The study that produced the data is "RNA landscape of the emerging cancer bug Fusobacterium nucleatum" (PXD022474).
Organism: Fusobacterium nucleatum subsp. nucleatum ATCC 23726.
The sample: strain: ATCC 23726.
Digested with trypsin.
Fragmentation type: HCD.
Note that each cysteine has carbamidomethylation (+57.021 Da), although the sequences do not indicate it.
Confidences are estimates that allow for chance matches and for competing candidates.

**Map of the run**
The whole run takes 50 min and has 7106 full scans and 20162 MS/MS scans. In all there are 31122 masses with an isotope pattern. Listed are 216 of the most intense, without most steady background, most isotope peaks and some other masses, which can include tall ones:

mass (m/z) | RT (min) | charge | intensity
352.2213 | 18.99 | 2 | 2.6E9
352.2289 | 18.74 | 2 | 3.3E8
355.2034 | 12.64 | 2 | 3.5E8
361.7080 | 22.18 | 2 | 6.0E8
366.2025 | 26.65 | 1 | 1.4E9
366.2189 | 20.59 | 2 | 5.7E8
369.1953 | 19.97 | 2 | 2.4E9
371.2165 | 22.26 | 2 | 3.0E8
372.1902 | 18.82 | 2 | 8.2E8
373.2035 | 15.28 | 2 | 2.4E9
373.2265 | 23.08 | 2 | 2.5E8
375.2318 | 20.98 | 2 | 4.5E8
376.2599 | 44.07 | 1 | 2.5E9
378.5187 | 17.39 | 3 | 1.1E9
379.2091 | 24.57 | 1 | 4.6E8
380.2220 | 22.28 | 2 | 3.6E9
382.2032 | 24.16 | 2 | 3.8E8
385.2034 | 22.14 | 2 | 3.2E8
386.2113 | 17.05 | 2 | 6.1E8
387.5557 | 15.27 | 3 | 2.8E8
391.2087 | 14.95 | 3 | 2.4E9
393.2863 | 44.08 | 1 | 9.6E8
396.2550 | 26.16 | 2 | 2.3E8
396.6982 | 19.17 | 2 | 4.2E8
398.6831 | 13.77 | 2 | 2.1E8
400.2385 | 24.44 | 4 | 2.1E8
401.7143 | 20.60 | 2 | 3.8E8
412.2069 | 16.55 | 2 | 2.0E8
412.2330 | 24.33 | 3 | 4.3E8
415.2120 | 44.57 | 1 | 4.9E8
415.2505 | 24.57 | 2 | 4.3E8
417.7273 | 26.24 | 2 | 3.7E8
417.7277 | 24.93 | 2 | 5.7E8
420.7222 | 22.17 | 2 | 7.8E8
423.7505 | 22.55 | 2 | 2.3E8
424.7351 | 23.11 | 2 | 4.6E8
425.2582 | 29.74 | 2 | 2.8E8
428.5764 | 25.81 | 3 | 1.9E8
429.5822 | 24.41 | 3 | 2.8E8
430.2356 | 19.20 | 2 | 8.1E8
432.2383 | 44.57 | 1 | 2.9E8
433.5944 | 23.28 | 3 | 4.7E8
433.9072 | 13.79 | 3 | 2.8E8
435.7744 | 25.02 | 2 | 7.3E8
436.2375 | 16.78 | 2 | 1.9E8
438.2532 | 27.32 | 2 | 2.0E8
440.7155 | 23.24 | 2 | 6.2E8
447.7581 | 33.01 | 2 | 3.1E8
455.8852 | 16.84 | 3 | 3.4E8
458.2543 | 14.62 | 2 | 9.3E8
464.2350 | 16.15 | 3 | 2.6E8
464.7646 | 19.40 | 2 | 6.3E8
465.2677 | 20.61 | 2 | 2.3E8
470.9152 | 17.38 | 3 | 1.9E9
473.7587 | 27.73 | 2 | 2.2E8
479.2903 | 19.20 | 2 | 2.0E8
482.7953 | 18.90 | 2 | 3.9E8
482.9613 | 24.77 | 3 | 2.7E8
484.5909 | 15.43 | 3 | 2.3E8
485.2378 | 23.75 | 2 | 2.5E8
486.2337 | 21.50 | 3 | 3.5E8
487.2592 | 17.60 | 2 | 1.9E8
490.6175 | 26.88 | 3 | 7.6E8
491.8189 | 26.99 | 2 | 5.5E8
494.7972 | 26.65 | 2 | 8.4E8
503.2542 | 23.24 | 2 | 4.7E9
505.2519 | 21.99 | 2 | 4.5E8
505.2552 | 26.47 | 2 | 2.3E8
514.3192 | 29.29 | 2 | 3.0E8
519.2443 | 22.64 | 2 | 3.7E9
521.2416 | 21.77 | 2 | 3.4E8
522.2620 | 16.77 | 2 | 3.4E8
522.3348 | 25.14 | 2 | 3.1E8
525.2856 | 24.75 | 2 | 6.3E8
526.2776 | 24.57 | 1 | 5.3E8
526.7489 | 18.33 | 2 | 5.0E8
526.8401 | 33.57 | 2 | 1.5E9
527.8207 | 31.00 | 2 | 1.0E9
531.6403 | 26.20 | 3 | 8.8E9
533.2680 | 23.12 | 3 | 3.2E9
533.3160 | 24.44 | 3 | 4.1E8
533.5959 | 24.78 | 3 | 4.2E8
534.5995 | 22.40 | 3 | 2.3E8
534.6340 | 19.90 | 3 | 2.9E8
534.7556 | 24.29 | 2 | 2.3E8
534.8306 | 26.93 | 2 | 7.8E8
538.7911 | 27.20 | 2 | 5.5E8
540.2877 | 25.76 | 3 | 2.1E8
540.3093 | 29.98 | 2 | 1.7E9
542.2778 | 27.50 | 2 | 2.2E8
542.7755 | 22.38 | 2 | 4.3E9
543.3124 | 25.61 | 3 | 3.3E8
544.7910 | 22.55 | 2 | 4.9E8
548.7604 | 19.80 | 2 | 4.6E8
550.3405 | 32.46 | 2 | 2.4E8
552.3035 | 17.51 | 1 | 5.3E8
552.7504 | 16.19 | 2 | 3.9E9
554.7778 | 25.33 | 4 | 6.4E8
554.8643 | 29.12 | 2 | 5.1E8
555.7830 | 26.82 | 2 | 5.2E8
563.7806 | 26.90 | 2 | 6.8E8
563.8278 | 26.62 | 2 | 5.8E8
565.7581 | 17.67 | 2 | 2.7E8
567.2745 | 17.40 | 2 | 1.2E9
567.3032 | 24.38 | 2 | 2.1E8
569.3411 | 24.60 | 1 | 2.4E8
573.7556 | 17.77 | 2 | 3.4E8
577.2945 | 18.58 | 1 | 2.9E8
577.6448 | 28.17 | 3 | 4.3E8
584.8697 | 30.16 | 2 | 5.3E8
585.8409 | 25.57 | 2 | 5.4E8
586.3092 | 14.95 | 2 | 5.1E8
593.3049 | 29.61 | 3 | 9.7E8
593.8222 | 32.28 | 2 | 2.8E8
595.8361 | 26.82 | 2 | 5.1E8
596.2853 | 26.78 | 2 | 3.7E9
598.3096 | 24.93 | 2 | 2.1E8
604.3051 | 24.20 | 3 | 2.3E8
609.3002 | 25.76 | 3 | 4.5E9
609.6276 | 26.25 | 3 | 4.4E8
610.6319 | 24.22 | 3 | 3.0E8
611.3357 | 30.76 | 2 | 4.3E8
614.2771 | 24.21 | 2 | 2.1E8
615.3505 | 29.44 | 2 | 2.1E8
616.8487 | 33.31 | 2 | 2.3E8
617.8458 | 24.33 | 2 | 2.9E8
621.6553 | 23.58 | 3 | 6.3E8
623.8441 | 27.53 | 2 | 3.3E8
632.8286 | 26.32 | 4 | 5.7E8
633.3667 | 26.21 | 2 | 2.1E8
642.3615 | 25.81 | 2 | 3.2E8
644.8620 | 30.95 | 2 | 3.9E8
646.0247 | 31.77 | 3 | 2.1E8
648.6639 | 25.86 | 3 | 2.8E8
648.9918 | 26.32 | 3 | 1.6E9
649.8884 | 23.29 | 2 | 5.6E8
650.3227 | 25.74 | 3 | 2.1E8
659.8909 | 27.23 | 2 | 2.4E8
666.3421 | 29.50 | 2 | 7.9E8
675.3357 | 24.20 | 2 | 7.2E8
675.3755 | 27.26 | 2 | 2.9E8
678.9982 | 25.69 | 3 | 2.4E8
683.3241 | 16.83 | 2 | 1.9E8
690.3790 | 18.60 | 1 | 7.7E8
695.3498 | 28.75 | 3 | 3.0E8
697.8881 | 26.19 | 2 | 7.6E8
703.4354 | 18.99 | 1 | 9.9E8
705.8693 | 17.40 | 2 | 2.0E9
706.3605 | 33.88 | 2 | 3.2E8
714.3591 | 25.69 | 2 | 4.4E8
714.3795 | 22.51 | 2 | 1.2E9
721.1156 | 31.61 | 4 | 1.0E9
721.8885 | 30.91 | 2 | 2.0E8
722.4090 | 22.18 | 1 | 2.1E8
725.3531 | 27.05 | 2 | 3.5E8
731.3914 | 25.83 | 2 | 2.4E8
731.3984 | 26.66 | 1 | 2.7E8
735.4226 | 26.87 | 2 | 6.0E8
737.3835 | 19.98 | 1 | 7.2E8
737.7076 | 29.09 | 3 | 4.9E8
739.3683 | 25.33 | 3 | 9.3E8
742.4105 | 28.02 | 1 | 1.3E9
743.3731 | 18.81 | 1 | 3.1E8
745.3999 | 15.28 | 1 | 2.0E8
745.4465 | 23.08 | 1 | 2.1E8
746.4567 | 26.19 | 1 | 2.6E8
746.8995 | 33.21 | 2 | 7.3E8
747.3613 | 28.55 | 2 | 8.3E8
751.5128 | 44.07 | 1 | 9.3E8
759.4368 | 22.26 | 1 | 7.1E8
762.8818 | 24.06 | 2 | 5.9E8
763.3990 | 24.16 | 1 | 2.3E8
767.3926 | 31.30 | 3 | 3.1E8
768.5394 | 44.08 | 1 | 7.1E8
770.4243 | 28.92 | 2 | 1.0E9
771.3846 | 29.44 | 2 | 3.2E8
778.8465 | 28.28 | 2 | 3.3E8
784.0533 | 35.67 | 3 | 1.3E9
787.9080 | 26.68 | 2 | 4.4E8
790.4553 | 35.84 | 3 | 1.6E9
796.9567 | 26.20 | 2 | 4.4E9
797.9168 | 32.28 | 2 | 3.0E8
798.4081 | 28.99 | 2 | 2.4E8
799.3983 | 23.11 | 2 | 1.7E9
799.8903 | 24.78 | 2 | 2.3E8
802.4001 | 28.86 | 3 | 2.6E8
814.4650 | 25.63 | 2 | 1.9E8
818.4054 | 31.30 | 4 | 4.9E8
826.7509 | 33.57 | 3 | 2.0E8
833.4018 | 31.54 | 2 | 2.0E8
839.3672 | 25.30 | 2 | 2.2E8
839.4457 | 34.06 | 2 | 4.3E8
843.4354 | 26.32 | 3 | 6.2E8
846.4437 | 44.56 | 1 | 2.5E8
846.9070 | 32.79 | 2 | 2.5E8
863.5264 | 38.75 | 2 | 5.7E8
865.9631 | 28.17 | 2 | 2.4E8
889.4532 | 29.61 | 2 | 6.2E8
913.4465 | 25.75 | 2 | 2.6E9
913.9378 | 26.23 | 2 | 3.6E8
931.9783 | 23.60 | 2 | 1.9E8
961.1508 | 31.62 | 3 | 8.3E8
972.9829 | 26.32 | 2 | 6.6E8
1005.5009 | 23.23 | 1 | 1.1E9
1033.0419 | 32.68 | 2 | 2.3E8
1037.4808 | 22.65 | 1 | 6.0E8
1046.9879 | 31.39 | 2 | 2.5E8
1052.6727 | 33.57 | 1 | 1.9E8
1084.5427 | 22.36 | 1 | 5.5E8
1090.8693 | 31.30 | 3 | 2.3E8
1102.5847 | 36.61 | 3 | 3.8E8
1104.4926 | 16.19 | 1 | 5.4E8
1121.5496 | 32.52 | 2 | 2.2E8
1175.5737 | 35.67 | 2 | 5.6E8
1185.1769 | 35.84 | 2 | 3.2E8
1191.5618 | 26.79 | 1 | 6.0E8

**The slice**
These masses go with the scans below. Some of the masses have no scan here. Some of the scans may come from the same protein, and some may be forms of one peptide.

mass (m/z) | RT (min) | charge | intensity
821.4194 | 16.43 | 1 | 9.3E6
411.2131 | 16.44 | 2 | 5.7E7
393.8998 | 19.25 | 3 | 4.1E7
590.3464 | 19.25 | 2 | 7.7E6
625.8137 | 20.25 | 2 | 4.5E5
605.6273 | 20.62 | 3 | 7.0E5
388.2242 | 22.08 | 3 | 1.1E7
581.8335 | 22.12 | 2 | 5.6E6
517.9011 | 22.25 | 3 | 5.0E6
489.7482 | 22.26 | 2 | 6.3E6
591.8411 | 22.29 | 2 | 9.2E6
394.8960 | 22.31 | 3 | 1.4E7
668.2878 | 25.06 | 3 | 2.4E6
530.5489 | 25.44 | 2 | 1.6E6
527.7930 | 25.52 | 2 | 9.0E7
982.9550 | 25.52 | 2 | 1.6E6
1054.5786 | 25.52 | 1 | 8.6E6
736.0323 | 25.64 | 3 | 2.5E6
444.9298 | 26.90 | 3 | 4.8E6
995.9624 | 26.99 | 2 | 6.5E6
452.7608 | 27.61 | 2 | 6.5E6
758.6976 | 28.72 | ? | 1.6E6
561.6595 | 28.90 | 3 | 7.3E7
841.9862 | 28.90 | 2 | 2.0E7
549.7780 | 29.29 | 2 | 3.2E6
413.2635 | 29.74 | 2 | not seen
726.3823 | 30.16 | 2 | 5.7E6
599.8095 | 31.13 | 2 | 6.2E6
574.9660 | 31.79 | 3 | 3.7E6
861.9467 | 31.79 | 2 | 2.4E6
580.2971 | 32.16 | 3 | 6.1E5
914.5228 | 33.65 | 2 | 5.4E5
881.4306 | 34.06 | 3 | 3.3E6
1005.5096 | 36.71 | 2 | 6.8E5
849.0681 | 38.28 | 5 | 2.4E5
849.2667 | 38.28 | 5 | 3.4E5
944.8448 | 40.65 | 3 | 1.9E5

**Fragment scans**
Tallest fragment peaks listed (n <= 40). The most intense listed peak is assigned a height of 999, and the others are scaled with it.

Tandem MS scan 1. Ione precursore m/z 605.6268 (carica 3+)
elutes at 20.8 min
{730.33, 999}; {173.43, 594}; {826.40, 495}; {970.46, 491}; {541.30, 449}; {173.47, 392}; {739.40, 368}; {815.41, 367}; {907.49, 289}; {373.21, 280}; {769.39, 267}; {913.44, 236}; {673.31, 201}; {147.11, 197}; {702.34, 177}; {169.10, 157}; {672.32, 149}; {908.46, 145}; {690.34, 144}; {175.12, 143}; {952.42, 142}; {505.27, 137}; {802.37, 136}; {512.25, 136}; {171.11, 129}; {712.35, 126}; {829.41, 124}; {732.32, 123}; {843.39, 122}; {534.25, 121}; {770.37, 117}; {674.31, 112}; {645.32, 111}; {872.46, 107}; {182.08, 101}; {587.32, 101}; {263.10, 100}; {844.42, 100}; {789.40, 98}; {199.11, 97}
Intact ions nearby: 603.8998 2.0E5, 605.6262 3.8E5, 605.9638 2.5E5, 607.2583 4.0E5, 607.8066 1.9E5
Interpreted peaks: no ion series assigned
Top hit: no reliable match

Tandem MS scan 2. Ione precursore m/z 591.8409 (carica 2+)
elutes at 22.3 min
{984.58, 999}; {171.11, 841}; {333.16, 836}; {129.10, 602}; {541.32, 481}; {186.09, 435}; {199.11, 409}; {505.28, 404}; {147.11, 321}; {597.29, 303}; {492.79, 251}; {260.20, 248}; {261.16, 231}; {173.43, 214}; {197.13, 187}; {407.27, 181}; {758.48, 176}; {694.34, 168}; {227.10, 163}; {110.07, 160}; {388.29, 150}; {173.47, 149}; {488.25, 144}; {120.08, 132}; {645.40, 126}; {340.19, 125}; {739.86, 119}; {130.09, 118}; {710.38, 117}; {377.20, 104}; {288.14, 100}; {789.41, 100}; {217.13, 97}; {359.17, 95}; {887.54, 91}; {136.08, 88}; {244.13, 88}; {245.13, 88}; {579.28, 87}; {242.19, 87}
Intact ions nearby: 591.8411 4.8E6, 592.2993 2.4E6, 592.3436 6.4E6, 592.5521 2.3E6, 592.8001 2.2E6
Interpreted peaks:
* 147.11 = y1
* 388.29 = y3
* 645.40 = y6
* 758.48 = y7
* 984.58 = y9
* 492.79 = y9^2
* 541.32 = y10^2
* 199.11 = b2
* 129.10 = y1-H2O
* 130.09 = y1-NH3
* 171.11 = a2
* 340.19 = int PEL
* 597.29 = int PELAAD
Top hit: TPPELAADIKK, high, 98%
Source protein: Cell shape-determining protein MreB (ppx, D5RDX3)

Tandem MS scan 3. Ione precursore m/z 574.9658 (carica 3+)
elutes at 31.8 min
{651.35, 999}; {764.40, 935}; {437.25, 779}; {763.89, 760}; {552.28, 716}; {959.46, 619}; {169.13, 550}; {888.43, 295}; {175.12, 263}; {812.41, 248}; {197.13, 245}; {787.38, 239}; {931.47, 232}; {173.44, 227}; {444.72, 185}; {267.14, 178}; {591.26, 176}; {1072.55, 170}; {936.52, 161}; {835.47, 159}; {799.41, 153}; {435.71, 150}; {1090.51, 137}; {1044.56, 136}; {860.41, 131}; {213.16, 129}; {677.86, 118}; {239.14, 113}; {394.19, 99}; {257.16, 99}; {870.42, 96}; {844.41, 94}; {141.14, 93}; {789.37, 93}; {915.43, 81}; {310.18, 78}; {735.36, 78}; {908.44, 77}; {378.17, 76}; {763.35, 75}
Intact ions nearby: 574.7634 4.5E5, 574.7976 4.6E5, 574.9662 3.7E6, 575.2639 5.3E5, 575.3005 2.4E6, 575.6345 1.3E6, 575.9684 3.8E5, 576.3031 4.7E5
Interpreted peaks:
* 175.12 = y1
* 437.25 = y3
* 552.28 = y4
* 651.35 = y5
* 835.47 = y7
* 936.52 = y8
* 677.86 = y11^2
* 763.89 = y13^2
* 799.41 = y14^2
* 197.13 = b2
* 787.38 = b7
* 394.19 = b7^2
* 888.43 = b8
* 444.72 = b8^2
* 959.46 = b9
* 1072.55 = b10
* 257.16 = y2-NH3
* 870.42 = b8-H2O
* 435.71 = b8-H2O^2
* 169.13 = a2
* 931.47 = a9
* 1044.56 = a10
* 213.16 = int IV
* 378.17 = int VDY
Top hit: [+26.0157]-VAGDRFDTAIVDYVR, medium, 70%; or none of these, very low, 30%
Source protein: Cell shape-determining protein MreB (ppx, D5RDX3), if the peptide is right

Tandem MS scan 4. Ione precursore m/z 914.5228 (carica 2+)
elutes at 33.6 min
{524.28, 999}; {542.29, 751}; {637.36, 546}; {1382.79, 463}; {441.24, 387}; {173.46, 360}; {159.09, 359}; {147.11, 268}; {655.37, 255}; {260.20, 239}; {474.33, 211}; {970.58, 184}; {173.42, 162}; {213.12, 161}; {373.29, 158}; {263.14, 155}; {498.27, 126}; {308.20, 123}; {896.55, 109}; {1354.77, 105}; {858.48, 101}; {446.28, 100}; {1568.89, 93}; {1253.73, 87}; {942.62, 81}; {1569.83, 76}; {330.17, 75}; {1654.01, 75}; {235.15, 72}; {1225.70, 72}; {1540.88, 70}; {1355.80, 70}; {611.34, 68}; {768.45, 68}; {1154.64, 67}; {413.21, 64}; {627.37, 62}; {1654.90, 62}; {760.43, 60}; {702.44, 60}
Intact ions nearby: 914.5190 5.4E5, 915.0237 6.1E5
Interpreted peaks:
* 147.11 = y1
* 260.20 = y2
* 446.28 = y3
* 858.48 = y7
* 263.14 = b2
* 970.58 = b8
* 1253.73 = b11
* 627.37 = b11^2
* 1382.79 = b12
* 235.15 = a2
* 308.20 = int PIP
* 413.21 = int PSVE
* 159.09 = imm W
Top hit: VYILDRPIPSVEWLK, high, 99%
Source protein: DHHA1 domain protein (HMPREF0397_1870, D5RF85)

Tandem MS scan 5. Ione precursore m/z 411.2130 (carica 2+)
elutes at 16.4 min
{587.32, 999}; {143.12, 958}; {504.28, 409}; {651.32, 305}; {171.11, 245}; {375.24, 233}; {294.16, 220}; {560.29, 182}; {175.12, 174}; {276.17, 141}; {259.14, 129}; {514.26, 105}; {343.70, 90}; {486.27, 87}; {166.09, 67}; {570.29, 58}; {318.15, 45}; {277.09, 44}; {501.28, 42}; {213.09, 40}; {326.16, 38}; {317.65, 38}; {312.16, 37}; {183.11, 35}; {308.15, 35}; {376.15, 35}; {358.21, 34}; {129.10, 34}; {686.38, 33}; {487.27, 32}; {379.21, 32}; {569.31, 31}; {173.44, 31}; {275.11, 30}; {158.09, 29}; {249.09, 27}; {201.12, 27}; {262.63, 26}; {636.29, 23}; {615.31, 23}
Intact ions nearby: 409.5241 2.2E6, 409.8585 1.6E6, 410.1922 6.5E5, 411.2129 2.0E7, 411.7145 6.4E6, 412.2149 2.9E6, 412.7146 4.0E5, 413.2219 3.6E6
Interpreted peaks:
* 175.12 = y1
* 276.17 = y2
* 375.24 = y3
* 504.28 = y4
* 651.32 = y5
* 326.16 = y5^2
* 171.11 = b2
* 318.15 = b3
* 158.09 = y1-NH3
* 259.14 = y2-NH3
* 358.21 = y3-NH3
* 486.27 = y4-H2O
* 587.32 = y5-CH4SO
* 294.16 = y5-CH4SO^2
* 317.65 = y5-NH3^2
* 686.38 = y6-CH4SO
* 143.12 = a2
* 379.21 = prec-CH4SO^2
* 183.11 = int VT-H2O
* 201.12 = int VT
* 249.09 = int M[+15.9949]E-CO
* 277.09 = int M[+15.9949]E
* 376.15 = int VM[+15.9949]E
Top hit: AVM[+15.9949]EVTR, high, 99%
Source protein: Cell shape-determining protein MreB (ppx, D5RDX3)

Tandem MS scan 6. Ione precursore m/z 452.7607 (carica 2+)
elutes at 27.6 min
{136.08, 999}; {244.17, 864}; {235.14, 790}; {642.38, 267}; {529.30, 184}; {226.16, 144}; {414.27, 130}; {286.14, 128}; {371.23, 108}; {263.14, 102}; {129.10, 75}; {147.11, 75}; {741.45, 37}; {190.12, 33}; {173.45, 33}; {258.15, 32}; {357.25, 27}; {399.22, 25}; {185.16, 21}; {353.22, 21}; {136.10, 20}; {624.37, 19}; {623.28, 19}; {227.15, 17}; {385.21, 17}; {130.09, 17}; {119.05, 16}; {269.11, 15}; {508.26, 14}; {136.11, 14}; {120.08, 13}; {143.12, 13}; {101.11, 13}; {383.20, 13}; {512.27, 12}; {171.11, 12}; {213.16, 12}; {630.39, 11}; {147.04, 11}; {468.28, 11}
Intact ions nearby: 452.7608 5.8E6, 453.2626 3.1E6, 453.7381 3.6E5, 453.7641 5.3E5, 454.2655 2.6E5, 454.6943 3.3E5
Interpreted peaks:
* 147.11 = y1
* 244.17 = y2
* 357.25 = y3
* 414.27 = y4
* 529.30 = y5
* 642.38 = y6
* 741.45 = y7
* 371.23 = y7^2
* 263.14 = b2
* 129.10 = y1-H2O
* 130.09 = y1-NH3
* 226.16 = y2-H2O
* 512.27 = y5-NH3
* 235.14 = a2
* 143.12 = int GL-CO
* 171.11 = int GL
* 185.16 = int VL-CO
* 213.16 = int VL
* 286.14 = int LN[+0.9840]G
* 385.21 = int VLN[+0.9840]G
* 399.22 = int LN[+0.9840]GL
* 101.11 = imm K
* 136.08 = imm Y
Top hit: YVLN[+0.9840]GLPK, high, 99%
Source protein: Cell shape-determining protein MreB (ppx, D5RDX3)

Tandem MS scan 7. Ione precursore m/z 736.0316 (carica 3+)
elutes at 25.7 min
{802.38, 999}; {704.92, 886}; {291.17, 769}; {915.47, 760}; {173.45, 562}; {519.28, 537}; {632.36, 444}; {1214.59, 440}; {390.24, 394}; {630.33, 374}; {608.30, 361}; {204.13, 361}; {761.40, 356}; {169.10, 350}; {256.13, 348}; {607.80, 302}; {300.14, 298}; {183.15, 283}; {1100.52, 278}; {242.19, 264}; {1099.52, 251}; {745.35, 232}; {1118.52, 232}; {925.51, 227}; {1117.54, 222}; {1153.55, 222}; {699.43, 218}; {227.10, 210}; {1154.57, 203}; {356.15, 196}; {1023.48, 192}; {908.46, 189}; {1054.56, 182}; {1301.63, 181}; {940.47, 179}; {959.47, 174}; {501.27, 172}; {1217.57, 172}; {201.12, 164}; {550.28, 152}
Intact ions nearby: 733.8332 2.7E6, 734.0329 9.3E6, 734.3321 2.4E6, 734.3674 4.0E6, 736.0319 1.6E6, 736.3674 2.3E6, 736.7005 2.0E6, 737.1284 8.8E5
Interpreted peaks:
* 204.13 = y2
* 291.17 = y3
* 390.24 = y4
* 519.28 = y5
* 632.36 = y6
* 761.40 = y7
* 1023.48 = y9
* 242.19 = b2
* 699.43 = b7
* 501.27 = y5-H2O
* 959.47 = y9-CH4SO
* 356.15 = int PEE
Top hit: IKIGTVSPEEEDM[+15.9949]EIEVSGK, fairly high, 90%
Source protein: Cell shape-determining protein MreB (ppx, D5RDX3)

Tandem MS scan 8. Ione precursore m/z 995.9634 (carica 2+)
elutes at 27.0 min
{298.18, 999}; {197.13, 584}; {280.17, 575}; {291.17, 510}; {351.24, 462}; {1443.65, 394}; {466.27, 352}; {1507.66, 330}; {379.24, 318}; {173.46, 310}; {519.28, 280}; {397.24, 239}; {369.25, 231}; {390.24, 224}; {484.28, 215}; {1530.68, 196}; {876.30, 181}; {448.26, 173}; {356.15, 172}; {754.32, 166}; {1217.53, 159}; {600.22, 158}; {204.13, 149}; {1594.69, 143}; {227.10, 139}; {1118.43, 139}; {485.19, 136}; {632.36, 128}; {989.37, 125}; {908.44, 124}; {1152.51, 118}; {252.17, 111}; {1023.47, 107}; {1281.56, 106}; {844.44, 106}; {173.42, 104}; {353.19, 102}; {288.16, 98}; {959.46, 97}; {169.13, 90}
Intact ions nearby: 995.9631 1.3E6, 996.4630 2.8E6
Against scan 7, this peptide measures about 215.16 Da lighter. Recurring here: scan 7's y2, y3, y4, y5, y6 and y9. Shifted by that mass: that scan's b7 to 484.28 (b5 here).
Interpreted peaks:
* 204.13 = y2
* 291.17 = y3
* 390.24 = y4
* 519.28 = y5
* 632.36 = y6
* 908.44 = y8
* 1023.47 = y9
* 1152.51 = y10
* 1281.56 = y11
* 1507.66 = y13
* 754.32 = y13^2
* 1594.69 = y14
* 197.13 = b2
* 298.18 = b3
* 397.24 = b4
* 484.28 = b5
* 844.44 = y8-CH4SO
* 1443.65 = y13-CH4SO
* 1530.68 = y14-CH4SO
* 280.17 = b3-H2O
* 379.24 = b4-H2O
* 466.27 = b5-H2O
* 169.13 = a2
* 369.25 = a4
* 227.10 = int PE
* 288.16 = int TVS
* 356.15 = int PEE
* 485.19 = int PEEE
* 600.22 = int PEEED
Top hit: [+26.0157]-IGTVSPEEEDM[+15.9949]EIEVSGK, fairly high, 85%; or none of these, very low, 15%
Source protein: Cell shape-determining protein MreB (ppx, D5RDX3)

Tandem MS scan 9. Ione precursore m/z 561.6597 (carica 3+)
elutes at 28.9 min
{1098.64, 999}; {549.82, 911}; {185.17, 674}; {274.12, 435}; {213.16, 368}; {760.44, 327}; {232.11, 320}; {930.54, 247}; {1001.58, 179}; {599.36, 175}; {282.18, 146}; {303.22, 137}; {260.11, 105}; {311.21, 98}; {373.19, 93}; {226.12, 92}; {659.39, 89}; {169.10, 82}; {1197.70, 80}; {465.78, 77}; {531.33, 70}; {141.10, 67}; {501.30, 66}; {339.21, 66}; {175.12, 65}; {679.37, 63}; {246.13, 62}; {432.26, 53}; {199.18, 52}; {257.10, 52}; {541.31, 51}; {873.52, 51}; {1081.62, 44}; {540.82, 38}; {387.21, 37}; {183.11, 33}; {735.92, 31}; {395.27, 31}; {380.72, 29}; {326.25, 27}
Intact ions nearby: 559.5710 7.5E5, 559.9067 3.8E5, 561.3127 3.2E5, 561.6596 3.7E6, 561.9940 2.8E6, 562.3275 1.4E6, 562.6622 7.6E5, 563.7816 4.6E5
Interpreted peaks:
* 175.12 = y1
* 303.22 = y2
* 432.26 = y3
* 531.33 = y4
* 659.39 = y5
* 760.44 = y6
* 380.72 = y6^2
* 873.52 = y7
* 930.54 = y8
* 465.78 = y8^2
* 1001.58 = y9
* 501.30 = y9^2
* 1098.64 = y10
* 549.82 = y10^2
* 1197.70 = y11
* 599.36 = y11^2
* 679.37 = y12^2
* 735.92 = y13^2
* 213.16 = b2
* 326.25 = b3
* 1081.62 = y10-NH3
* 540.82 = y10-H2O^2
* 541.31 = y10-NH3^2
* 185.17 = a2
* 141.10 = int PA-CO
* 169.10 = int PA
* 226.12 = int PAG
* 232.11 = int CV-CO
* 246.13 = int IC-CO
* 260.11 = int CV
* 274.12 = int IC
* 339.21 = int PAGI
* 373.19 = int ICV
* 387.21 = int IIC
Top hit: VIICVPAGITQVEKR, high, 99%
Source protein: Cell shape-determining protein MreB (ppx, D5RDX3)

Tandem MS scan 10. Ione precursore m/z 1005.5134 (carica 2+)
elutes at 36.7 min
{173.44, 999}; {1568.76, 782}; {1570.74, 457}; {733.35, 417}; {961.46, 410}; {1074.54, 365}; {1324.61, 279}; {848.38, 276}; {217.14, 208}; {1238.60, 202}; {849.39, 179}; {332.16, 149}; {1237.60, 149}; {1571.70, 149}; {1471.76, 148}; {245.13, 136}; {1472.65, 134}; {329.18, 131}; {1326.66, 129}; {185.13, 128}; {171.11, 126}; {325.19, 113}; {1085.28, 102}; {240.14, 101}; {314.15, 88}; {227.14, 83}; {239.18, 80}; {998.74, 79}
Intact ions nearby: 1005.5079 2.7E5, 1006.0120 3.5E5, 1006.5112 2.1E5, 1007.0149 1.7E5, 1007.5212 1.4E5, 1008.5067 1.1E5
Interpreted peaks:
* 733.35 = y6
* 848.38 = y7
* 961.46 = y8
* 1074.54 = y9
* 1237.60 = y10
* 1324.61 = y11
* 1568.76 = y13
* 171.11 = b2
* 185.13 = int AI
* 217.14 = int PF-CO
* 245.13 = int PF
* 314.15 = int PFS-H2O
* 332.16 = int PFS
* 1238.60 = y10 isotope
Top hit: VAIGTPFSYILDNCGINR, fairly high, 90%
Source protein: Ion-translocating oxidoreductase complex subunit C (rnfC, D5RF80)

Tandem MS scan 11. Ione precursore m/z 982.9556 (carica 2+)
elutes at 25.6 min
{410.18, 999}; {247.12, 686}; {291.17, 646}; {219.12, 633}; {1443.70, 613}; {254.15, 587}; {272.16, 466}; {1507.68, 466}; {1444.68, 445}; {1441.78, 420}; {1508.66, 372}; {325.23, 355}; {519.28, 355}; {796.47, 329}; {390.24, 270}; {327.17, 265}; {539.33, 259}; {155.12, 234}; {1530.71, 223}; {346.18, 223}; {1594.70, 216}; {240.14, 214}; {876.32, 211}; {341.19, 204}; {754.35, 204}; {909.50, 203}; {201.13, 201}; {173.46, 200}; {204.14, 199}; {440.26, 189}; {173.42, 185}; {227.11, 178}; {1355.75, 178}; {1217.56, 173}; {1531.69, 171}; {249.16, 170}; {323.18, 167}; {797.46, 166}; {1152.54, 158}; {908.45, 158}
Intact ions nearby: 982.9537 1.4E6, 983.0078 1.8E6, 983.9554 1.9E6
Against scan 8, this peptide measures about 26.02 Da lighter. The peaks in common include that scan's y2, y3, y4, y5, y8, y13 and y14. Moved by the same mass: scan 8's b3 to 272.16.
Interpreted peaks:
* 204.14 = y2
* 291.17 = y3
* 390.24 = y4
* 519.28 = y5
* 908.45 = y8
* 1507.68 = y13
* 1594.70 = y14
* 272.16 = b3
* 1530.71 = y14-CH4SO
* 254.15 = b3-H2O
* 440.26 = b5-H2O
Top hit: IGTVSPEEEDM[+15.9949]EIEVSGK, fairly high, 90%
Source protein: Cell shape-determining protein MreB (ppx, D5RDX3)

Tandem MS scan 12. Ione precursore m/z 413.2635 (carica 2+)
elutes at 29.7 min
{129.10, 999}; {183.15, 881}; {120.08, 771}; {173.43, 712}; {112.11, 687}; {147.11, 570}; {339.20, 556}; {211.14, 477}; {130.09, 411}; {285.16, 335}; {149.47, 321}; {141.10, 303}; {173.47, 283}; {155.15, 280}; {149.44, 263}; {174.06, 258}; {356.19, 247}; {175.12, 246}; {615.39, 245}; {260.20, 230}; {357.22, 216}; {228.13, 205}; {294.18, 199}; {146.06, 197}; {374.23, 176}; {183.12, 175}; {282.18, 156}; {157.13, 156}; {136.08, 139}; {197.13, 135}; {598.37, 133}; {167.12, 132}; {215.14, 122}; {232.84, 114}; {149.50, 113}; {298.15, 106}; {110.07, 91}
Interpreted peaks:
* 147.11 = y1
* 260.20 = y2
* 615.39 = y6
* 211.14 = b2
* 282.18 = b3
* 339.20 = b4
* 129.10 = y1-H2O
* 130.09 = y1-NH3
* 357.22 = y3-NH3
* 598.37 = y6-NH3
* 112.11 = a1
* 183.15 = a2
* 285.16 = int GLN
* 356.19 = int AGLN
Top hit: [+26.0157]-IAAGLNLK, fairly high, 90%
Source protein: Cell shape-determining protein MreB (ppx, D5RDX3)

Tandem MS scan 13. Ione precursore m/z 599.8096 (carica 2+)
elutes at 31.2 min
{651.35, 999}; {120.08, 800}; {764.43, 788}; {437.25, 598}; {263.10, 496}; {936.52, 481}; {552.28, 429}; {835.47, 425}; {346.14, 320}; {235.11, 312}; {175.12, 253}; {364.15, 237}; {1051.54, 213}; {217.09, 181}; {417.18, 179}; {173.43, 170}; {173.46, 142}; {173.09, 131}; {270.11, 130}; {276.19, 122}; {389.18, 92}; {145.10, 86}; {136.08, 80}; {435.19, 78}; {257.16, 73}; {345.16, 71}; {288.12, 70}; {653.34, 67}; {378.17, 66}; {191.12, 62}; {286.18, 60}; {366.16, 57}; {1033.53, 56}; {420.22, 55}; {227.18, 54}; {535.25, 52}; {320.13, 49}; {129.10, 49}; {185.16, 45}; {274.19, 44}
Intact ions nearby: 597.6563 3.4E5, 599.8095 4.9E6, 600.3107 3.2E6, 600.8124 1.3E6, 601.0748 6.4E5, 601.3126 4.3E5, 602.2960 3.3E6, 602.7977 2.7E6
Interpreted peaks:
* 175.12 = y1
* 274.19 = y2
* 437.25 = y3
* 552.28 = y4
* 651.35 = y5
* 764.43 = y6
* 835.47 = y7
* 936.52 = y8
* 1051.54 = y9
* 263.10 = b2
* 364.15 = b3
* 435.19 = b4
* 257.16 = y2-NH3
* 420.22 = y3-NH3
* 535.25 = y4-NH3
* 1033.53 = y9-H2O
* 346.14 = b3-H2O
* 417.18 = b4-H2O
* 235.11 = a2
* 145.10 = int TA-CO
* 173.09 = int TA
* 270.11 = int DTA-H2O
* 286.18 = int TAI
* 288.12 = int DTA
* 378.17 = int VDY
* 120.08 = imm F
* 136.08 = imm Y
Top hit: FDTAIVDYVR, high, 99%
Source protein: Cell shape-determining protein MreB (ppx, D5RDX3)

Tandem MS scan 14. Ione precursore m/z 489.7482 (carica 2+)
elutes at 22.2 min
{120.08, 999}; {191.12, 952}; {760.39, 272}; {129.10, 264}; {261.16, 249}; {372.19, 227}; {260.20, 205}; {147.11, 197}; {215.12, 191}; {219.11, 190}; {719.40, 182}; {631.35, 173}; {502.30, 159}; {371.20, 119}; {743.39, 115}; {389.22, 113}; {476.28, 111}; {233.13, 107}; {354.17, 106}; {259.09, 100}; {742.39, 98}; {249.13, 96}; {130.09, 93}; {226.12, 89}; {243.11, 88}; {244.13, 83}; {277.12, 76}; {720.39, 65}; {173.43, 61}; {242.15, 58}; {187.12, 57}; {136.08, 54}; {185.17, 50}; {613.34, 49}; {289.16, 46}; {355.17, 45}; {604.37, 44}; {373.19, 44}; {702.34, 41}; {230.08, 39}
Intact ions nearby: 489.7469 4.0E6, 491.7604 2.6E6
Interpreted peaks:
* 147.11 = y1
* 261.16 = y2
* 389.22 = y3
* 502.30 = y4
* 631.35 = y5
* 760.39 = y6
* 219.11 = b2
* 129.10 = y1-H2O
* 130.09 = y1-NH3
* 244.13 = y2-NH3
* 371.20 = y3-H2O
* 372.19 = y3-NH3
* 613.34 = y5-H2O
* 742.39 = y6-H2O
* 191.12 = a2
* 242.15 = int LQ
* 249.13 = int FE-CO
* 259.09 = int EE
* 277.12 = int FE
* 120.08 = imm F
Top hit: AFEELQNK, high, 99%
Source protein: DHHA1 domain protein (HMPREF0397_1870, D5RF85)

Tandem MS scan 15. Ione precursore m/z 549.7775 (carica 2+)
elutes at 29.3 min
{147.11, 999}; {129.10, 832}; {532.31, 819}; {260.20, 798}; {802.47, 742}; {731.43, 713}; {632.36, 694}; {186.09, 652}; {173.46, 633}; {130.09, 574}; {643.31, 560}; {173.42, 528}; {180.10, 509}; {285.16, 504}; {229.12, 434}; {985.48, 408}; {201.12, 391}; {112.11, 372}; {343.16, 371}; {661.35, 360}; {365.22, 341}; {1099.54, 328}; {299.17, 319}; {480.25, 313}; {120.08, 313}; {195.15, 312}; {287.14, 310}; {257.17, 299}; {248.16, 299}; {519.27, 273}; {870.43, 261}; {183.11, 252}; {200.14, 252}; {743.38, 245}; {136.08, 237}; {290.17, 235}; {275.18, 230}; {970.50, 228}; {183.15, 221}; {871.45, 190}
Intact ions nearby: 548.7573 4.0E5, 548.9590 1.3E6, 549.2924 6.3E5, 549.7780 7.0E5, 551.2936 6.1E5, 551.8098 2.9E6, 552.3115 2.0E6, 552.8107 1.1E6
Interpreted peaks:
* 147.11 = y1
* 365.22 = y3
* 480.25 = y4
* 643.31 = y5
* 870.43 = y7
* 985.48 = y8
* 229.12 = b2
* 343.16 = b3
* 129.10 = y1-H2O
* 130.09 = y1-NH3
* 200.14 = y2-H2O
* 201.12 = a2
* 120.08 = imm F
* 136.08 = imm Y
Top hit: IDNLYDFAK, high, 99%
Source protein: DHHA1 domain protein (HMPREF0397_1870, D5RF85)

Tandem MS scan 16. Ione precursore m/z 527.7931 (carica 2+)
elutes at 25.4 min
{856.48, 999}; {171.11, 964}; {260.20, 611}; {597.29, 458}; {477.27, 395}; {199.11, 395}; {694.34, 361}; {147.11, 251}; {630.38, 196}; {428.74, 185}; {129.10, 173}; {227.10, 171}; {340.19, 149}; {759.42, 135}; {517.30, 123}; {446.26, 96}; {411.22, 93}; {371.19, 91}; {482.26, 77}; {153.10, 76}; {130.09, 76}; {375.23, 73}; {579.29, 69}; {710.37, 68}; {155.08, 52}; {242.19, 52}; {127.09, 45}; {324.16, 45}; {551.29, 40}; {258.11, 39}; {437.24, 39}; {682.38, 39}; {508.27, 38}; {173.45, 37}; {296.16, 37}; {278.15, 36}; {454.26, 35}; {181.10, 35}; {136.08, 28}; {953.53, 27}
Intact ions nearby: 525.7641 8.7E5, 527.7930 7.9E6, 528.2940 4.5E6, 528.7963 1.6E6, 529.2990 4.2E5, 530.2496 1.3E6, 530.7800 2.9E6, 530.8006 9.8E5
Against scan 2, this peptide measures about 128.10 Da lighter. The peaks in common include scan 2's b2 and y1. Moved by the same mass, divided by the ion's charge: scan 2's y3 to 260.20 (y2 here), y6 to 517.30 (y5 here), y7 to 630.38 (y6 here), y9 to 856.48 (y8 here), y9^2 to 428.74 (y8^2 here).
Interpreted peaks:
* 147.11 = y1
* 260.20 = y2
* 375.23 = y3
* 446.26 = y4
* 517.30 = y5
* 630.38 = y6
* 759.42 = y7
* 856.48 = y8
* 428.74 = y8^2
* 953.53 = y9
* 477.27 = y9^2
* 199.11 = b2
* 296.16 = b3
* 129.10 = y1-H2O
* 130.09 = y1-NH3
* 242.19 = y2-H2O
* 181.10 = b2-H2O
* 278.15 = b3-H2O
* 171.11 = a2
* 227.10 = int PE
* 258.11 = int AAD
* 324.16 = int PPE
* 340.19 = int PEL
* 371.19 = int LAAD
* 411.22 = int PELA
* 437.24 = int PPEL
* 597.29 = int PELAAD
Top hit: TPPELAADIK, high, 99%
Source protein: Cell shape-determining protein MreB (ppx, D5RDX3)

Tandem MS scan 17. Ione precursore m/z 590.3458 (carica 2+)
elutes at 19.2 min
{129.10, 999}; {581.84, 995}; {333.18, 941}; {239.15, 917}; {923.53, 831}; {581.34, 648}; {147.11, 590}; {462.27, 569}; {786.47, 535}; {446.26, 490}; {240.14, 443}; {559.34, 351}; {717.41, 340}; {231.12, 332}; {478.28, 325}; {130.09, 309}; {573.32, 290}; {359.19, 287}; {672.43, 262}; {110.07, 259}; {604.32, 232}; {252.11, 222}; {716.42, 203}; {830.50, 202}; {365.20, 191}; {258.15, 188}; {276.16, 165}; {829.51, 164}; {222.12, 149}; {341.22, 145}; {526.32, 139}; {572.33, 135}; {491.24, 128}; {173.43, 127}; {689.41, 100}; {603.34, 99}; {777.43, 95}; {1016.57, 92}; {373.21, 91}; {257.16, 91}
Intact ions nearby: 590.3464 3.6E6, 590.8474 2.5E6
Interpreted peaks:
* 147.11 = y1
* 276.16 = y2
* 333.18 = y3
* 446.26 = y4
* 559.34 = y5
* 672.43 = y6
* 786.47 = y7
* 923.53 = y8
* 462.27 = y8^2
* 526.32 = y9^2
* 257.16 = b2
* 129.10 = y1-H2O
* 130.09 = y1-NH3
* 258.15 = y2-H2O
* 239.15 = b2-H2O
* 240.14 = b2-NH3
* 491.24 = b4-NH3
* 603.34 = b5-H2O
* 604.32 = b5-NH3
* 716.42 = b6-H2O
* 717.41 = b6-NH3
* 829.51 = b7-H2O
* 830.50 = b7-NH3
* 581.34 = prec-H2O^2
* 581.84 = prec-NH3^2
* 252.11 = int HN
* 341.22 = int NLL
* 365.20 = int HNL
* 478.28 = int HNLL
* 110.07 = imm H
Top hit: QKHNLLIGEK, high, 99%
Source protein: Cell shape-determining protein MreB (ppx, D5RDX3)

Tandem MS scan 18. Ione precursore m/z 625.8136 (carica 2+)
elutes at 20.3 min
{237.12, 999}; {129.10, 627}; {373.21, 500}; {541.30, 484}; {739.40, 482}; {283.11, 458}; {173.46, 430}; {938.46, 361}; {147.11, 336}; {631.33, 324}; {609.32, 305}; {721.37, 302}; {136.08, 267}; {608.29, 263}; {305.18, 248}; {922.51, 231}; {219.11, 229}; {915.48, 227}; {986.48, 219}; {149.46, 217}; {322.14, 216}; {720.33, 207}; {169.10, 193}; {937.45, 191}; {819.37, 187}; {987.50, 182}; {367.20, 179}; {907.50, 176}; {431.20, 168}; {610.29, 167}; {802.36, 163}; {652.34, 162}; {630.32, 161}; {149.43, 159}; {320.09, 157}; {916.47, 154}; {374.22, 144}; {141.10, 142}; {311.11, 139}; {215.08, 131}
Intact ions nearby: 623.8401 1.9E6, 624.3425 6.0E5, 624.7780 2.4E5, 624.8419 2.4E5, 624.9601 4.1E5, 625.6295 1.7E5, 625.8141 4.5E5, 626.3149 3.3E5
Interpreted peaks:
* 147.11 = y1
* 431.20 = y3
* 631.33 = y5
* 322.14 = b3
* 129.10 = y1-H2O
* 922.51 = y9-CH4SO
* 237.12 = a2
* 136.08 = imm Y
Top hit: TYGANITVM[+15.9949]HK, fairly high, 90%
Source protein: Efflux ABC transporter, permease protein (HMPREF0397_0849, D5RCB4)
Likely interfering peptide: M[+15.9949]YSELSSETGK (2+), giving y3 305.18, b2 311.11, y6 608.29, y7 721.37, y9 937.45

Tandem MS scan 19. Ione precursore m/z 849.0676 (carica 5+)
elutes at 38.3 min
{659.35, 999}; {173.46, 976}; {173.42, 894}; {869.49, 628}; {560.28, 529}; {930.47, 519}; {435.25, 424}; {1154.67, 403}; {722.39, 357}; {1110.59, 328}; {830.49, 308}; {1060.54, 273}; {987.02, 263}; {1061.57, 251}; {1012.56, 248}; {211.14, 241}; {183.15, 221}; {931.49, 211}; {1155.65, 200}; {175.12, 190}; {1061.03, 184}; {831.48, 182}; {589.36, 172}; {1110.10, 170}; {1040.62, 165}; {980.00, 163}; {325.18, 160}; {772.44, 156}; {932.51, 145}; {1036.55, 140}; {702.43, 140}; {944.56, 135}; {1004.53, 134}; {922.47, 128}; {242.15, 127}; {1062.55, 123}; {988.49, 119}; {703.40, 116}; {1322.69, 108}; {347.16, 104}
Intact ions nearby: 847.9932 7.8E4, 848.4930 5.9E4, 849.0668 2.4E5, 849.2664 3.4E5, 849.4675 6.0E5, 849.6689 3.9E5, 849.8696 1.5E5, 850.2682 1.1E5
Interpreted peaks:
* 175.12 = y1
* 347.16 = y3
* 560.28 = y5
* 659.35 = y6
* 772.44 = y7
* 869.49 = y8
* 435.25 = y8^2
* 242.15 = b2
* 722.39 = b6
* 932.51 = b8
* 1061.57 = b9
* 930.47 = b16^2
* 987.02 = b17^2
* 1060.54 = b18^2
* 1110.10 = b19^2
* 325.18 = b3-H2O
* 183.15 = int LP-CO
* 211.14 = int LP
* 702.43 = int PLLQHI
Top hit: IQTEHLPIEKLESPDEIFVPLLQHIGAPLNPLVNVGDR, low, 45%; or IQTEHLPIEKLESPDEIFVPLLQHIGAPLNPIVNVGDR, low, 45%
Leucine and isoleucine cannot be told apart here.
Source protein: Ion-translocating oxidoreductase complex subunit C (rnfC, D5RF80)

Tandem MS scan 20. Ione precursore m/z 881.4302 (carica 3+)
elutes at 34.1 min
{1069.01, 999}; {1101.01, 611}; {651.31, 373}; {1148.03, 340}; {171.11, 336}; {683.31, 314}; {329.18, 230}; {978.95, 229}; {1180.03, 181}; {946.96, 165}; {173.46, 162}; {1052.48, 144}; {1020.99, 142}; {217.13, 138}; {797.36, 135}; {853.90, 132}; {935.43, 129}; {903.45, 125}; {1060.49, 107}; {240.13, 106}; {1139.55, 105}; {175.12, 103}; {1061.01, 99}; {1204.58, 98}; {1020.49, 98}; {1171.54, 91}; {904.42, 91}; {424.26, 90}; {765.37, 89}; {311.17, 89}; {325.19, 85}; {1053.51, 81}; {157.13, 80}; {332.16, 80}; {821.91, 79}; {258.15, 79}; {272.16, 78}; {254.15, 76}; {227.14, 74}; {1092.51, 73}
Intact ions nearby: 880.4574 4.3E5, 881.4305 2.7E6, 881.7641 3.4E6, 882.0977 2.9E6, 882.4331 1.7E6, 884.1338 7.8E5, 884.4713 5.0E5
Interpreted peaks:
* 175.12 = y1
* 683.31 = y11^2
* 797.36 = y13^2
* 853.90 = y14^2
* 935.43 = y15^2
* 978.95 = y16^2
* 1052.48 = y17^2
* 1101.01 = y18^2
* 1180.03 = y20^2
* 171.11 = b2
* 1061.01 = b19^2
* 651.31 = y11-CH4SO^2
* 821.91 = y14-CH4SO^2
* 1069.01 = y18-CH4SO^2
* 1092.51 = y18-NH3^2
* 1171.54 = y20-NH3^2
* 424.26 = b5-H2O
* 254.15 = int IGT-H2O
* 272.16 = int IGT
* 332.16 = int PFS
Top hit: VAIGTPFSYILDNCGINREEM[+15.9949]AR, high, 99%
Source protein: Ion-translocating oxidoreductase complex subunit C (rnfC, D5RF80)

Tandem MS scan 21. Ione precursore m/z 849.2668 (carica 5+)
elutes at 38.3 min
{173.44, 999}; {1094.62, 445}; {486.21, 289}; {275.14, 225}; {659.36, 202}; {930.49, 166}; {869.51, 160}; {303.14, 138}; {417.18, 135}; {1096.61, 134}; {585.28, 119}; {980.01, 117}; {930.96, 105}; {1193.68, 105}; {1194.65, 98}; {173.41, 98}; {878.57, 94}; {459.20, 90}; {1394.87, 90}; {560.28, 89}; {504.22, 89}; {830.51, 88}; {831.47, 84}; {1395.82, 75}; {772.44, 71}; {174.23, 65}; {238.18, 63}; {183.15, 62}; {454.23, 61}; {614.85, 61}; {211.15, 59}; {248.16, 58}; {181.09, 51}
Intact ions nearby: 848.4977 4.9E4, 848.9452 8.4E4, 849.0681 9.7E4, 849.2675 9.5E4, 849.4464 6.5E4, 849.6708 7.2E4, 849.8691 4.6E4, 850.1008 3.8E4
Interpreted peaks:
* 560.28 = y5
* 659.36 = y6
* 772.44 = y7
* 869.51 = y8
* 1096.61 = y10
* 1193.68 = y11
* 930.49 = b16^2
* 454.23 = b4-H2O
Top hit: IQTEHLPIEKLESPDEIFVPLLQHIGAPLNPLVNVGDR selected as M+1, very low, 30%; or IQTEHLPIEKLESPDEIFVPLLQHIGAPLNPIVNVGDR selected as M+1, very low, 30%; or none of these, low, 40%
Leucine and isoleucine cannot be told apart here.
Source protein: Ion-translocating oxidoreductase complex subunit C (rnfC, D5RF80), if the peptide is right

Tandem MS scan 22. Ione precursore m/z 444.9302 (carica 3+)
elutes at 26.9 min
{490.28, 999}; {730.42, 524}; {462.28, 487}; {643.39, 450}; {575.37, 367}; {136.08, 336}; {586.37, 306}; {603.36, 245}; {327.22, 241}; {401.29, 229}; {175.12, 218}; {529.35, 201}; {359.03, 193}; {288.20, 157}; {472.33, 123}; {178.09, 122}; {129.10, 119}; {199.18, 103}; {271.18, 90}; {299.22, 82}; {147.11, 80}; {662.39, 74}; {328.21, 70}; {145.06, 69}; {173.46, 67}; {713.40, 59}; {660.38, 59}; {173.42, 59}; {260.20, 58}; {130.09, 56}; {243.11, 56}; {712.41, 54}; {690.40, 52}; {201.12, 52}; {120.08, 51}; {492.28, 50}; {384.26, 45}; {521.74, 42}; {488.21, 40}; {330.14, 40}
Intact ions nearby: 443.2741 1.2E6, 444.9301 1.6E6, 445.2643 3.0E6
Interpreted peaks:
* 175.12 = y1
* 288.20 = y2
* 401.29 = y3
* 472.33 = y4
* 529.35 = y5
* 586.37 = y6
* 643.39 = y7
* 730.42 = y8
* 327.22 = b3
* 490.28 = b4
* 603.36 = b5
* 690.40 = b6
* 271.18 = y2-NH3
* 384.26 = y3-NH3
* 712.41 = y8-H2O
* 713.40 = y8-NH3
* 299.22 = a3
* 462.28 = a4
* 575.37 = a5
* 145.06 = int SG
* 201.12 = int IS
* 243.11 = int GGGA
* 136.08 = imm Y
Top hit: RGIYISGGGALLR, high, 99%
Source protein: Cell shape-determining protein MreB (ppx, D5RDX3)

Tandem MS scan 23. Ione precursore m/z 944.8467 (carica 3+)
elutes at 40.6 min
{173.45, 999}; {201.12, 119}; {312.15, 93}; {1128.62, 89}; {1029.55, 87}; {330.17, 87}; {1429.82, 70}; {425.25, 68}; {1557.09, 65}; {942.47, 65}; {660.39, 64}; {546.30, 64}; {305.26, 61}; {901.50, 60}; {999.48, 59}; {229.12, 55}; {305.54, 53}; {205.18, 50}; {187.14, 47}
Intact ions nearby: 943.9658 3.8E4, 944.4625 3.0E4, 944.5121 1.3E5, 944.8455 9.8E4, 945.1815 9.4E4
Interpreted peaks:
* 546.30 = y4
* 901.50 = y7
* 1029.55 = y8
* 1128.62 = y9
* 1429.82 = y12
* 229.12 = b2
* 330.17 = b3
* 312.15 = b3-H2O
* 942.47 = b9-H2O
* 201.12 = a2
Top hit: DITLTSSELIDTLSTLVQEIIEEIR selected as M+1, fairly high, 90%
Source protein: Cell shape-determining protein MreB (ppx, D5RDX3)

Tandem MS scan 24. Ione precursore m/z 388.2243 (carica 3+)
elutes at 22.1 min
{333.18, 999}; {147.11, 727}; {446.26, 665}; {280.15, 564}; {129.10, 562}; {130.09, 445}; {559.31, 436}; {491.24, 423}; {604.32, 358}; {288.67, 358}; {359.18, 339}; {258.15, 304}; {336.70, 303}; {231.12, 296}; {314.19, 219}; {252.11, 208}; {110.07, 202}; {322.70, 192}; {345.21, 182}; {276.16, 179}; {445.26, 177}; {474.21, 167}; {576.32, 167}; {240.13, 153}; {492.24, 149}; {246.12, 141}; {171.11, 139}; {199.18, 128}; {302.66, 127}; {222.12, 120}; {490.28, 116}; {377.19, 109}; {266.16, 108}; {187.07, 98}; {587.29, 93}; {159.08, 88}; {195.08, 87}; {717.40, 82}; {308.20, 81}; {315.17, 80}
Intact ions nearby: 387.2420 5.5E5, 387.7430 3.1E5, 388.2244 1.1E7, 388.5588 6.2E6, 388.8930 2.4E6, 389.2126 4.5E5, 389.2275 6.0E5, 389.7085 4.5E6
Against scan 17, this peptide measures about 17.03 Da lighter. Recurring here: scan 17's y1, y2, y3 and y4. Shifted by that mass: that scan's b2 to 240.13.
Interpreted peaks:
* 147.11 = y1
* 276.16 = y2
* 333.18 = y3
* 446.26 = y4
* 240.13 = b2
* 377.19 = b3
* 491.24 = b4
* 246.12 = b4^2
* 604.32 = b5
* 302.66 = b5^2
* 717.40 = b6
* 129.10 = y1-H2O
* 130.09 = y1-NH3
* 258.15 = y2-H2O
* 315.17 = y3-H2O
* 222.12 = b2-H2O
* 359.18 = b3-H2O
* 474.21 = b4-NH3
* 587.29 = b5-NH3
* 576.32 = a5
* 159.08 = int GE-CO
* 171.11 = int IG
* 187.07 = int GE
* 252.11 = int HN
* 110.07 = imm H
Top hit: [-17.0265]-QKHNLLIGEK, high, 99%
Source protein: Cell shape-determining protein MreB (ppx, D5RDX3)

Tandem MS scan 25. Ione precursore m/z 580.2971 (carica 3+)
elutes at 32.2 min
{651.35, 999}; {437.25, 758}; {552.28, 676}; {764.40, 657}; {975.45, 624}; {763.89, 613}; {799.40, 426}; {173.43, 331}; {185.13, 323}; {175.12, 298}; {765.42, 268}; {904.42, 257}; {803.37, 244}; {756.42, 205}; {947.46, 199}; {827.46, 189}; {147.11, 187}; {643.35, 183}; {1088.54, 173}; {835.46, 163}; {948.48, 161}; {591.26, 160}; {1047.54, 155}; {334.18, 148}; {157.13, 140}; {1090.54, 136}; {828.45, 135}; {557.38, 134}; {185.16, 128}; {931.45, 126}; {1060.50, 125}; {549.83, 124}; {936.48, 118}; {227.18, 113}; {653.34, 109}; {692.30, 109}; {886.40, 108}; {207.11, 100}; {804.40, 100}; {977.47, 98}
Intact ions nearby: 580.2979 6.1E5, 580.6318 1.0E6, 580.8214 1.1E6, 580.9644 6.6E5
Compared with scan 13, the neutral mass is about 540.26 Da heavier. Shared peaks include that scan's y1, y3, y4, y5 and y7. Shifted by that mass: that scan's b2 to 803.37 (b7 here), b3 to 904.42 (b8 here), b4 to 975.45 (b9 here).
Interpreted peaks:
* 175.12 = y1
* 437.25 = y3
* 552.28 = y4
* 651.35 = y5
* 835.46 = y7
* 763.89 = y13^2
* 799.40 = y14^2
* 803.37 = b7
* 904.42 = b8
* 975.45 = b9
* 1088.54 = b10
* 886.40 = b8-H2O
* 185.13 = a2
* 947.46 = a9
Top hit: [+42.0106]-VAGDRFDTAIVDYVR, fairly high, 85%; or none of these, very low, 15%
Source protein: Cell shape-determining protein MreB (ppx, D5RDX3)

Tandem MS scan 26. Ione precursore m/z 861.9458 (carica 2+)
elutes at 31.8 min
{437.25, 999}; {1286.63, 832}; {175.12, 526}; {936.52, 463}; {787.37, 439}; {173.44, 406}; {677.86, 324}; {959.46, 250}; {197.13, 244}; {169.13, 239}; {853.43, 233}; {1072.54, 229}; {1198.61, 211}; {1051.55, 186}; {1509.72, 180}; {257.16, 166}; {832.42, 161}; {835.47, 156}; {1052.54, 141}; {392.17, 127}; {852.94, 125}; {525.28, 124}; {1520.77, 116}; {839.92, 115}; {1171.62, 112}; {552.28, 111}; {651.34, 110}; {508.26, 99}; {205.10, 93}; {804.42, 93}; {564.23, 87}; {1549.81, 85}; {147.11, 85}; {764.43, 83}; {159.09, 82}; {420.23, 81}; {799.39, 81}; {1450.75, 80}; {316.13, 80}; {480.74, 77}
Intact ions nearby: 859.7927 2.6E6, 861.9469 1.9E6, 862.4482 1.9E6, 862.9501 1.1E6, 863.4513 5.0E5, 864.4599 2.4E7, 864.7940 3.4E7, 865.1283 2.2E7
Against scan 25, this peptide measures about 15.99 Da lighter. Shared peaks include that scan's y1, y3, y4, y5, y7 and y14^2. Moved by the same mass: that scan's b7 to 787.37, b9 to 959.46, b10 to 1072.54.
Interpreted peaks:
* 175.12 = y1
* 437.25 = y3
* 552.28 = y4
* 651.34 = y5
* 764.43 = y6
* 835.47 = y7
* 936.52 = y8
* 1051.55 = y9
* 1198.61 = y10
* 677.86 = y11^2
* 799.39 = y14^2
* 197.13 = b2
* 525.28 = b5
* 787.37 = b7
* 959.46 = b9
* 1072.54 = b10
* 1171.62 = b11
* 1286.63 = b12
* 257.16 = y2-NH3
* 420.23 = y3-NH3
* 1509.72 = y13-NH3
* 508.26 = b5-NH3
* 169.13 = a2
* 852.94 = prec-H2O^2
* 853.43 = prec-NH3^2
Top hit: [+26.0157]-VAGDRFDTAIVDYVR, fairly high, 90%
Source protein: Cell shape-determining protein MreB (ppx, D5RDX3)

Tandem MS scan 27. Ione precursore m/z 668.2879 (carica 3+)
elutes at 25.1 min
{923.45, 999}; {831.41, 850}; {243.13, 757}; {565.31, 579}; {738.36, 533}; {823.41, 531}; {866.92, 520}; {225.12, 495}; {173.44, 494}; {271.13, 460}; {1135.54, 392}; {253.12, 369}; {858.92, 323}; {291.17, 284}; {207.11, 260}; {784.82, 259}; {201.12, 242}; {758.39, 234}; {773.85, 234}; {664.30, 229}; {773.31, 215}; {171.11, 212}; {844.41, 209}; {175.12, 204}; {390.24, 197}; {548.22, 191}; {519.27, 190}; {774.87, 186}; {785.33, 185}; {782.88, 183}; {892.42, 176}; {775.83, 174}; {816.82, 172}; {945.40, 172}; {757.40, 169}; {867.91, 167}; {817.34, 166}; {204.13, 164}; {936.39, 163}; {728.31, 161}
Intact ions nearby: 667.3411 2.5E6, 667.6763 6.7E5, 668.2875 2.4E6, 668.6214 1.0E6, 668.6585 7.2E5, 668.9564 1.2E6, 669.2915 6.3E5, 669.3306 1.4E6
Interpreted peaks:
* 204.13 = y2
* 291.17 = y3
* 390.24 = y4
* 519.27 = y5
* 773.31 = y13^2
* 816.82 = y14^2
* 945.40 = y17^2
* 171.11 = b2
* 784.82 = y14-CH4SO^2
* 936.39 = y17-H2O^2
Top hit: IGTVSPEEEDM[+15.9949]EIEVSGK with a calcium ion in place of two protons (+37.947 Da); the site is not settled, low, 40%; or none of these, low, 60%
Source protein: Cell shape-determining protein MreB (ppx, D5RDX3), if the peptide is right

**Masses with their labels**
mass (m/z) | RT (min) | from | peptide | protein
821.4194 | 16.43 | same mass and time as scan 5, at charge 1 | AVM[+15.9949]EVTR | ppx
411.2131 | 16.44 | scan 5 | AVM[+15.9949]EVTR | ppx
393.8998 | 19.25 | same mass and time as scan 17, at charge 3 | QKHNLLIGEK | ppx
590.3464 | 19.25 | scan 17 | QKHNLLIGEK | ppx
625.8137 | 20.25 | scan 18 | TYGANITVM[+15.9949]HK | Efflux ABC transporter, permease protein (D5RCB4)
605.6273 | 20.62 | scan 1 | unknown | -
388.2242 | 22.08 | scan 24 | [-17.0265]-QKHNLLIGEK | ppx
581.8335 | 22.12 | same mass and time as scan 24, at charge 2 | [-17.0265]-QKHNLLIGEK | ppx
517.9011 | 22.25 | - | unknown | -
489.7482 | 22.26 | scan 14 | AFEELQNK | DHHA1 domain protein (D5RF85)
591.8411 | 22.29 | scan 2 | TPPELAADIKK | ppx
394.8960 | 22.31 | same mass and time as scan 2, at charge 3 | TPPELAADIKK | ppx
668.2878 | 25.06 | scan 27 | IGTVSPEEEDM[+15.9949]EIEVSGK and a calcium ion in place of two protons (+37.947 Da), position not fixed by the fragments (only a guess) | ppx, if the peptide is right
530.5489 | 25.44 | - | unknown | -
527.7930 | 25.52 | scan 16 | TPPELAADIK | ppx
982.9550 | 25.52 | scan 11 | IGTVSPEEEDM[+15.9949]EIEVSGK | ppx
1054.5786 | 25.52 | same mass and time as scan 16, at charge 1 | TPPELAADIK | ppx
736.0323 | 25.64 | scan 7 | IKIGTVSPEEEDM[+15.9949]EIEVSGK | ppx
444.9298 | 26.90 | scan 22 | RGIYISGGGALLR | ppx
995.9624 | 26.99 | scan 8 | [+26.0157]-IGTVSPEEEDM[+15.9949]EIEVSGK | ppx
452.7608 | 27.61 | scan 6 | YVLN[+0.9840]GLPK | ppx
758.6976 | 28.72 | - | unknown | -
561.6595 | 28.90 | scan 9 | VIICVPAGITQVEKR | ppx
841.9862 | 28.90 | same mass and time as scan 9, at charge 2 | VIICVPAGITQVEKR | ppx
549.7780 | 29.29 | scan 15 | IDNLYDFAK | DHHA1 domain protein (D5RF85)
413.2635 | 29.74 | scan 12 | [+26.0157]-IAAGLNLK | ppx
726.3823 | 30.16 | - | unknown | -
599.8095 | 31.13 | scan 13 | FDTAIVDYVR | ppx
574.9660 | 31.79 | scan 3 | [+26.0157]-VAGDRFDTAIVDYVR (uncertain) | ppx, if the peptide is right
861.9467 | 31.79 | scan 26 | [+26.0157]-VAGDRFDTAIVDYVR | ppx
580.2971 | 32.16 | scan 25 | [+42.0106]-VAGDRFDTAIVDYVR | ppx
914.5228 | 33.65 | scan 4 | VYILDRPIPSVEWLK | DHHA1 domain protein (D5RF85)
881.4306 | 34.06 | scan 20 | VAIGTPFSYILDNCGINREEM[+15.9949]AR | rnfC
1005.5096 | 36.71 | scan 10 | VAIGTPFSYILDNCGINR | rnfC
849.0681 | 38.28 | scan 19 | IQTEHLPIEKLESPDEIFVPLLQHIGAPLNPLVNVGDR (I or L uncertain) | rnfC
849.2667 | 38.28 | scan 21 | IQTEHLPIEKLESPDEIFVPLLQHIGAPLNPLVNVGDR selected as M+1 (only a guess) | rnfC, if the peptide is right
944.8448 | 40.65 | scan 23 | DITLTSSELIDTLSTLVQEIIEEIR selected as M+1 | ppx

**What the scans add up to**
- Scans 2, 5, 6, 7, 8, 9, 11, 12, 13, 16, 17, 22, 23, 24, 25 and 26: 13 peptides of Cell shape-determining protein MreB (ppx, D5RDX3). These scans cover residues 114-135, 193-217, 224-276, 282-305 and 311-318 of its 354 residues. Scans 3 and 27 may belong here too.
- Scans 4, 14 and 15: 3 peptides of DHHA1 domain protein (HMPREF0397_1870, D5RF85). These scans cover residues 37-44, 80-94 and 239-247 of its 358 residues.
- Scans 10, 19 and 20: 3 peptides of Ion-translocating oxidoreductase complex subunit C (rnfC, D5RF80). These scans cover residues 23-60 and 306-328 of its 441 residues. Scan 21 may belong here too.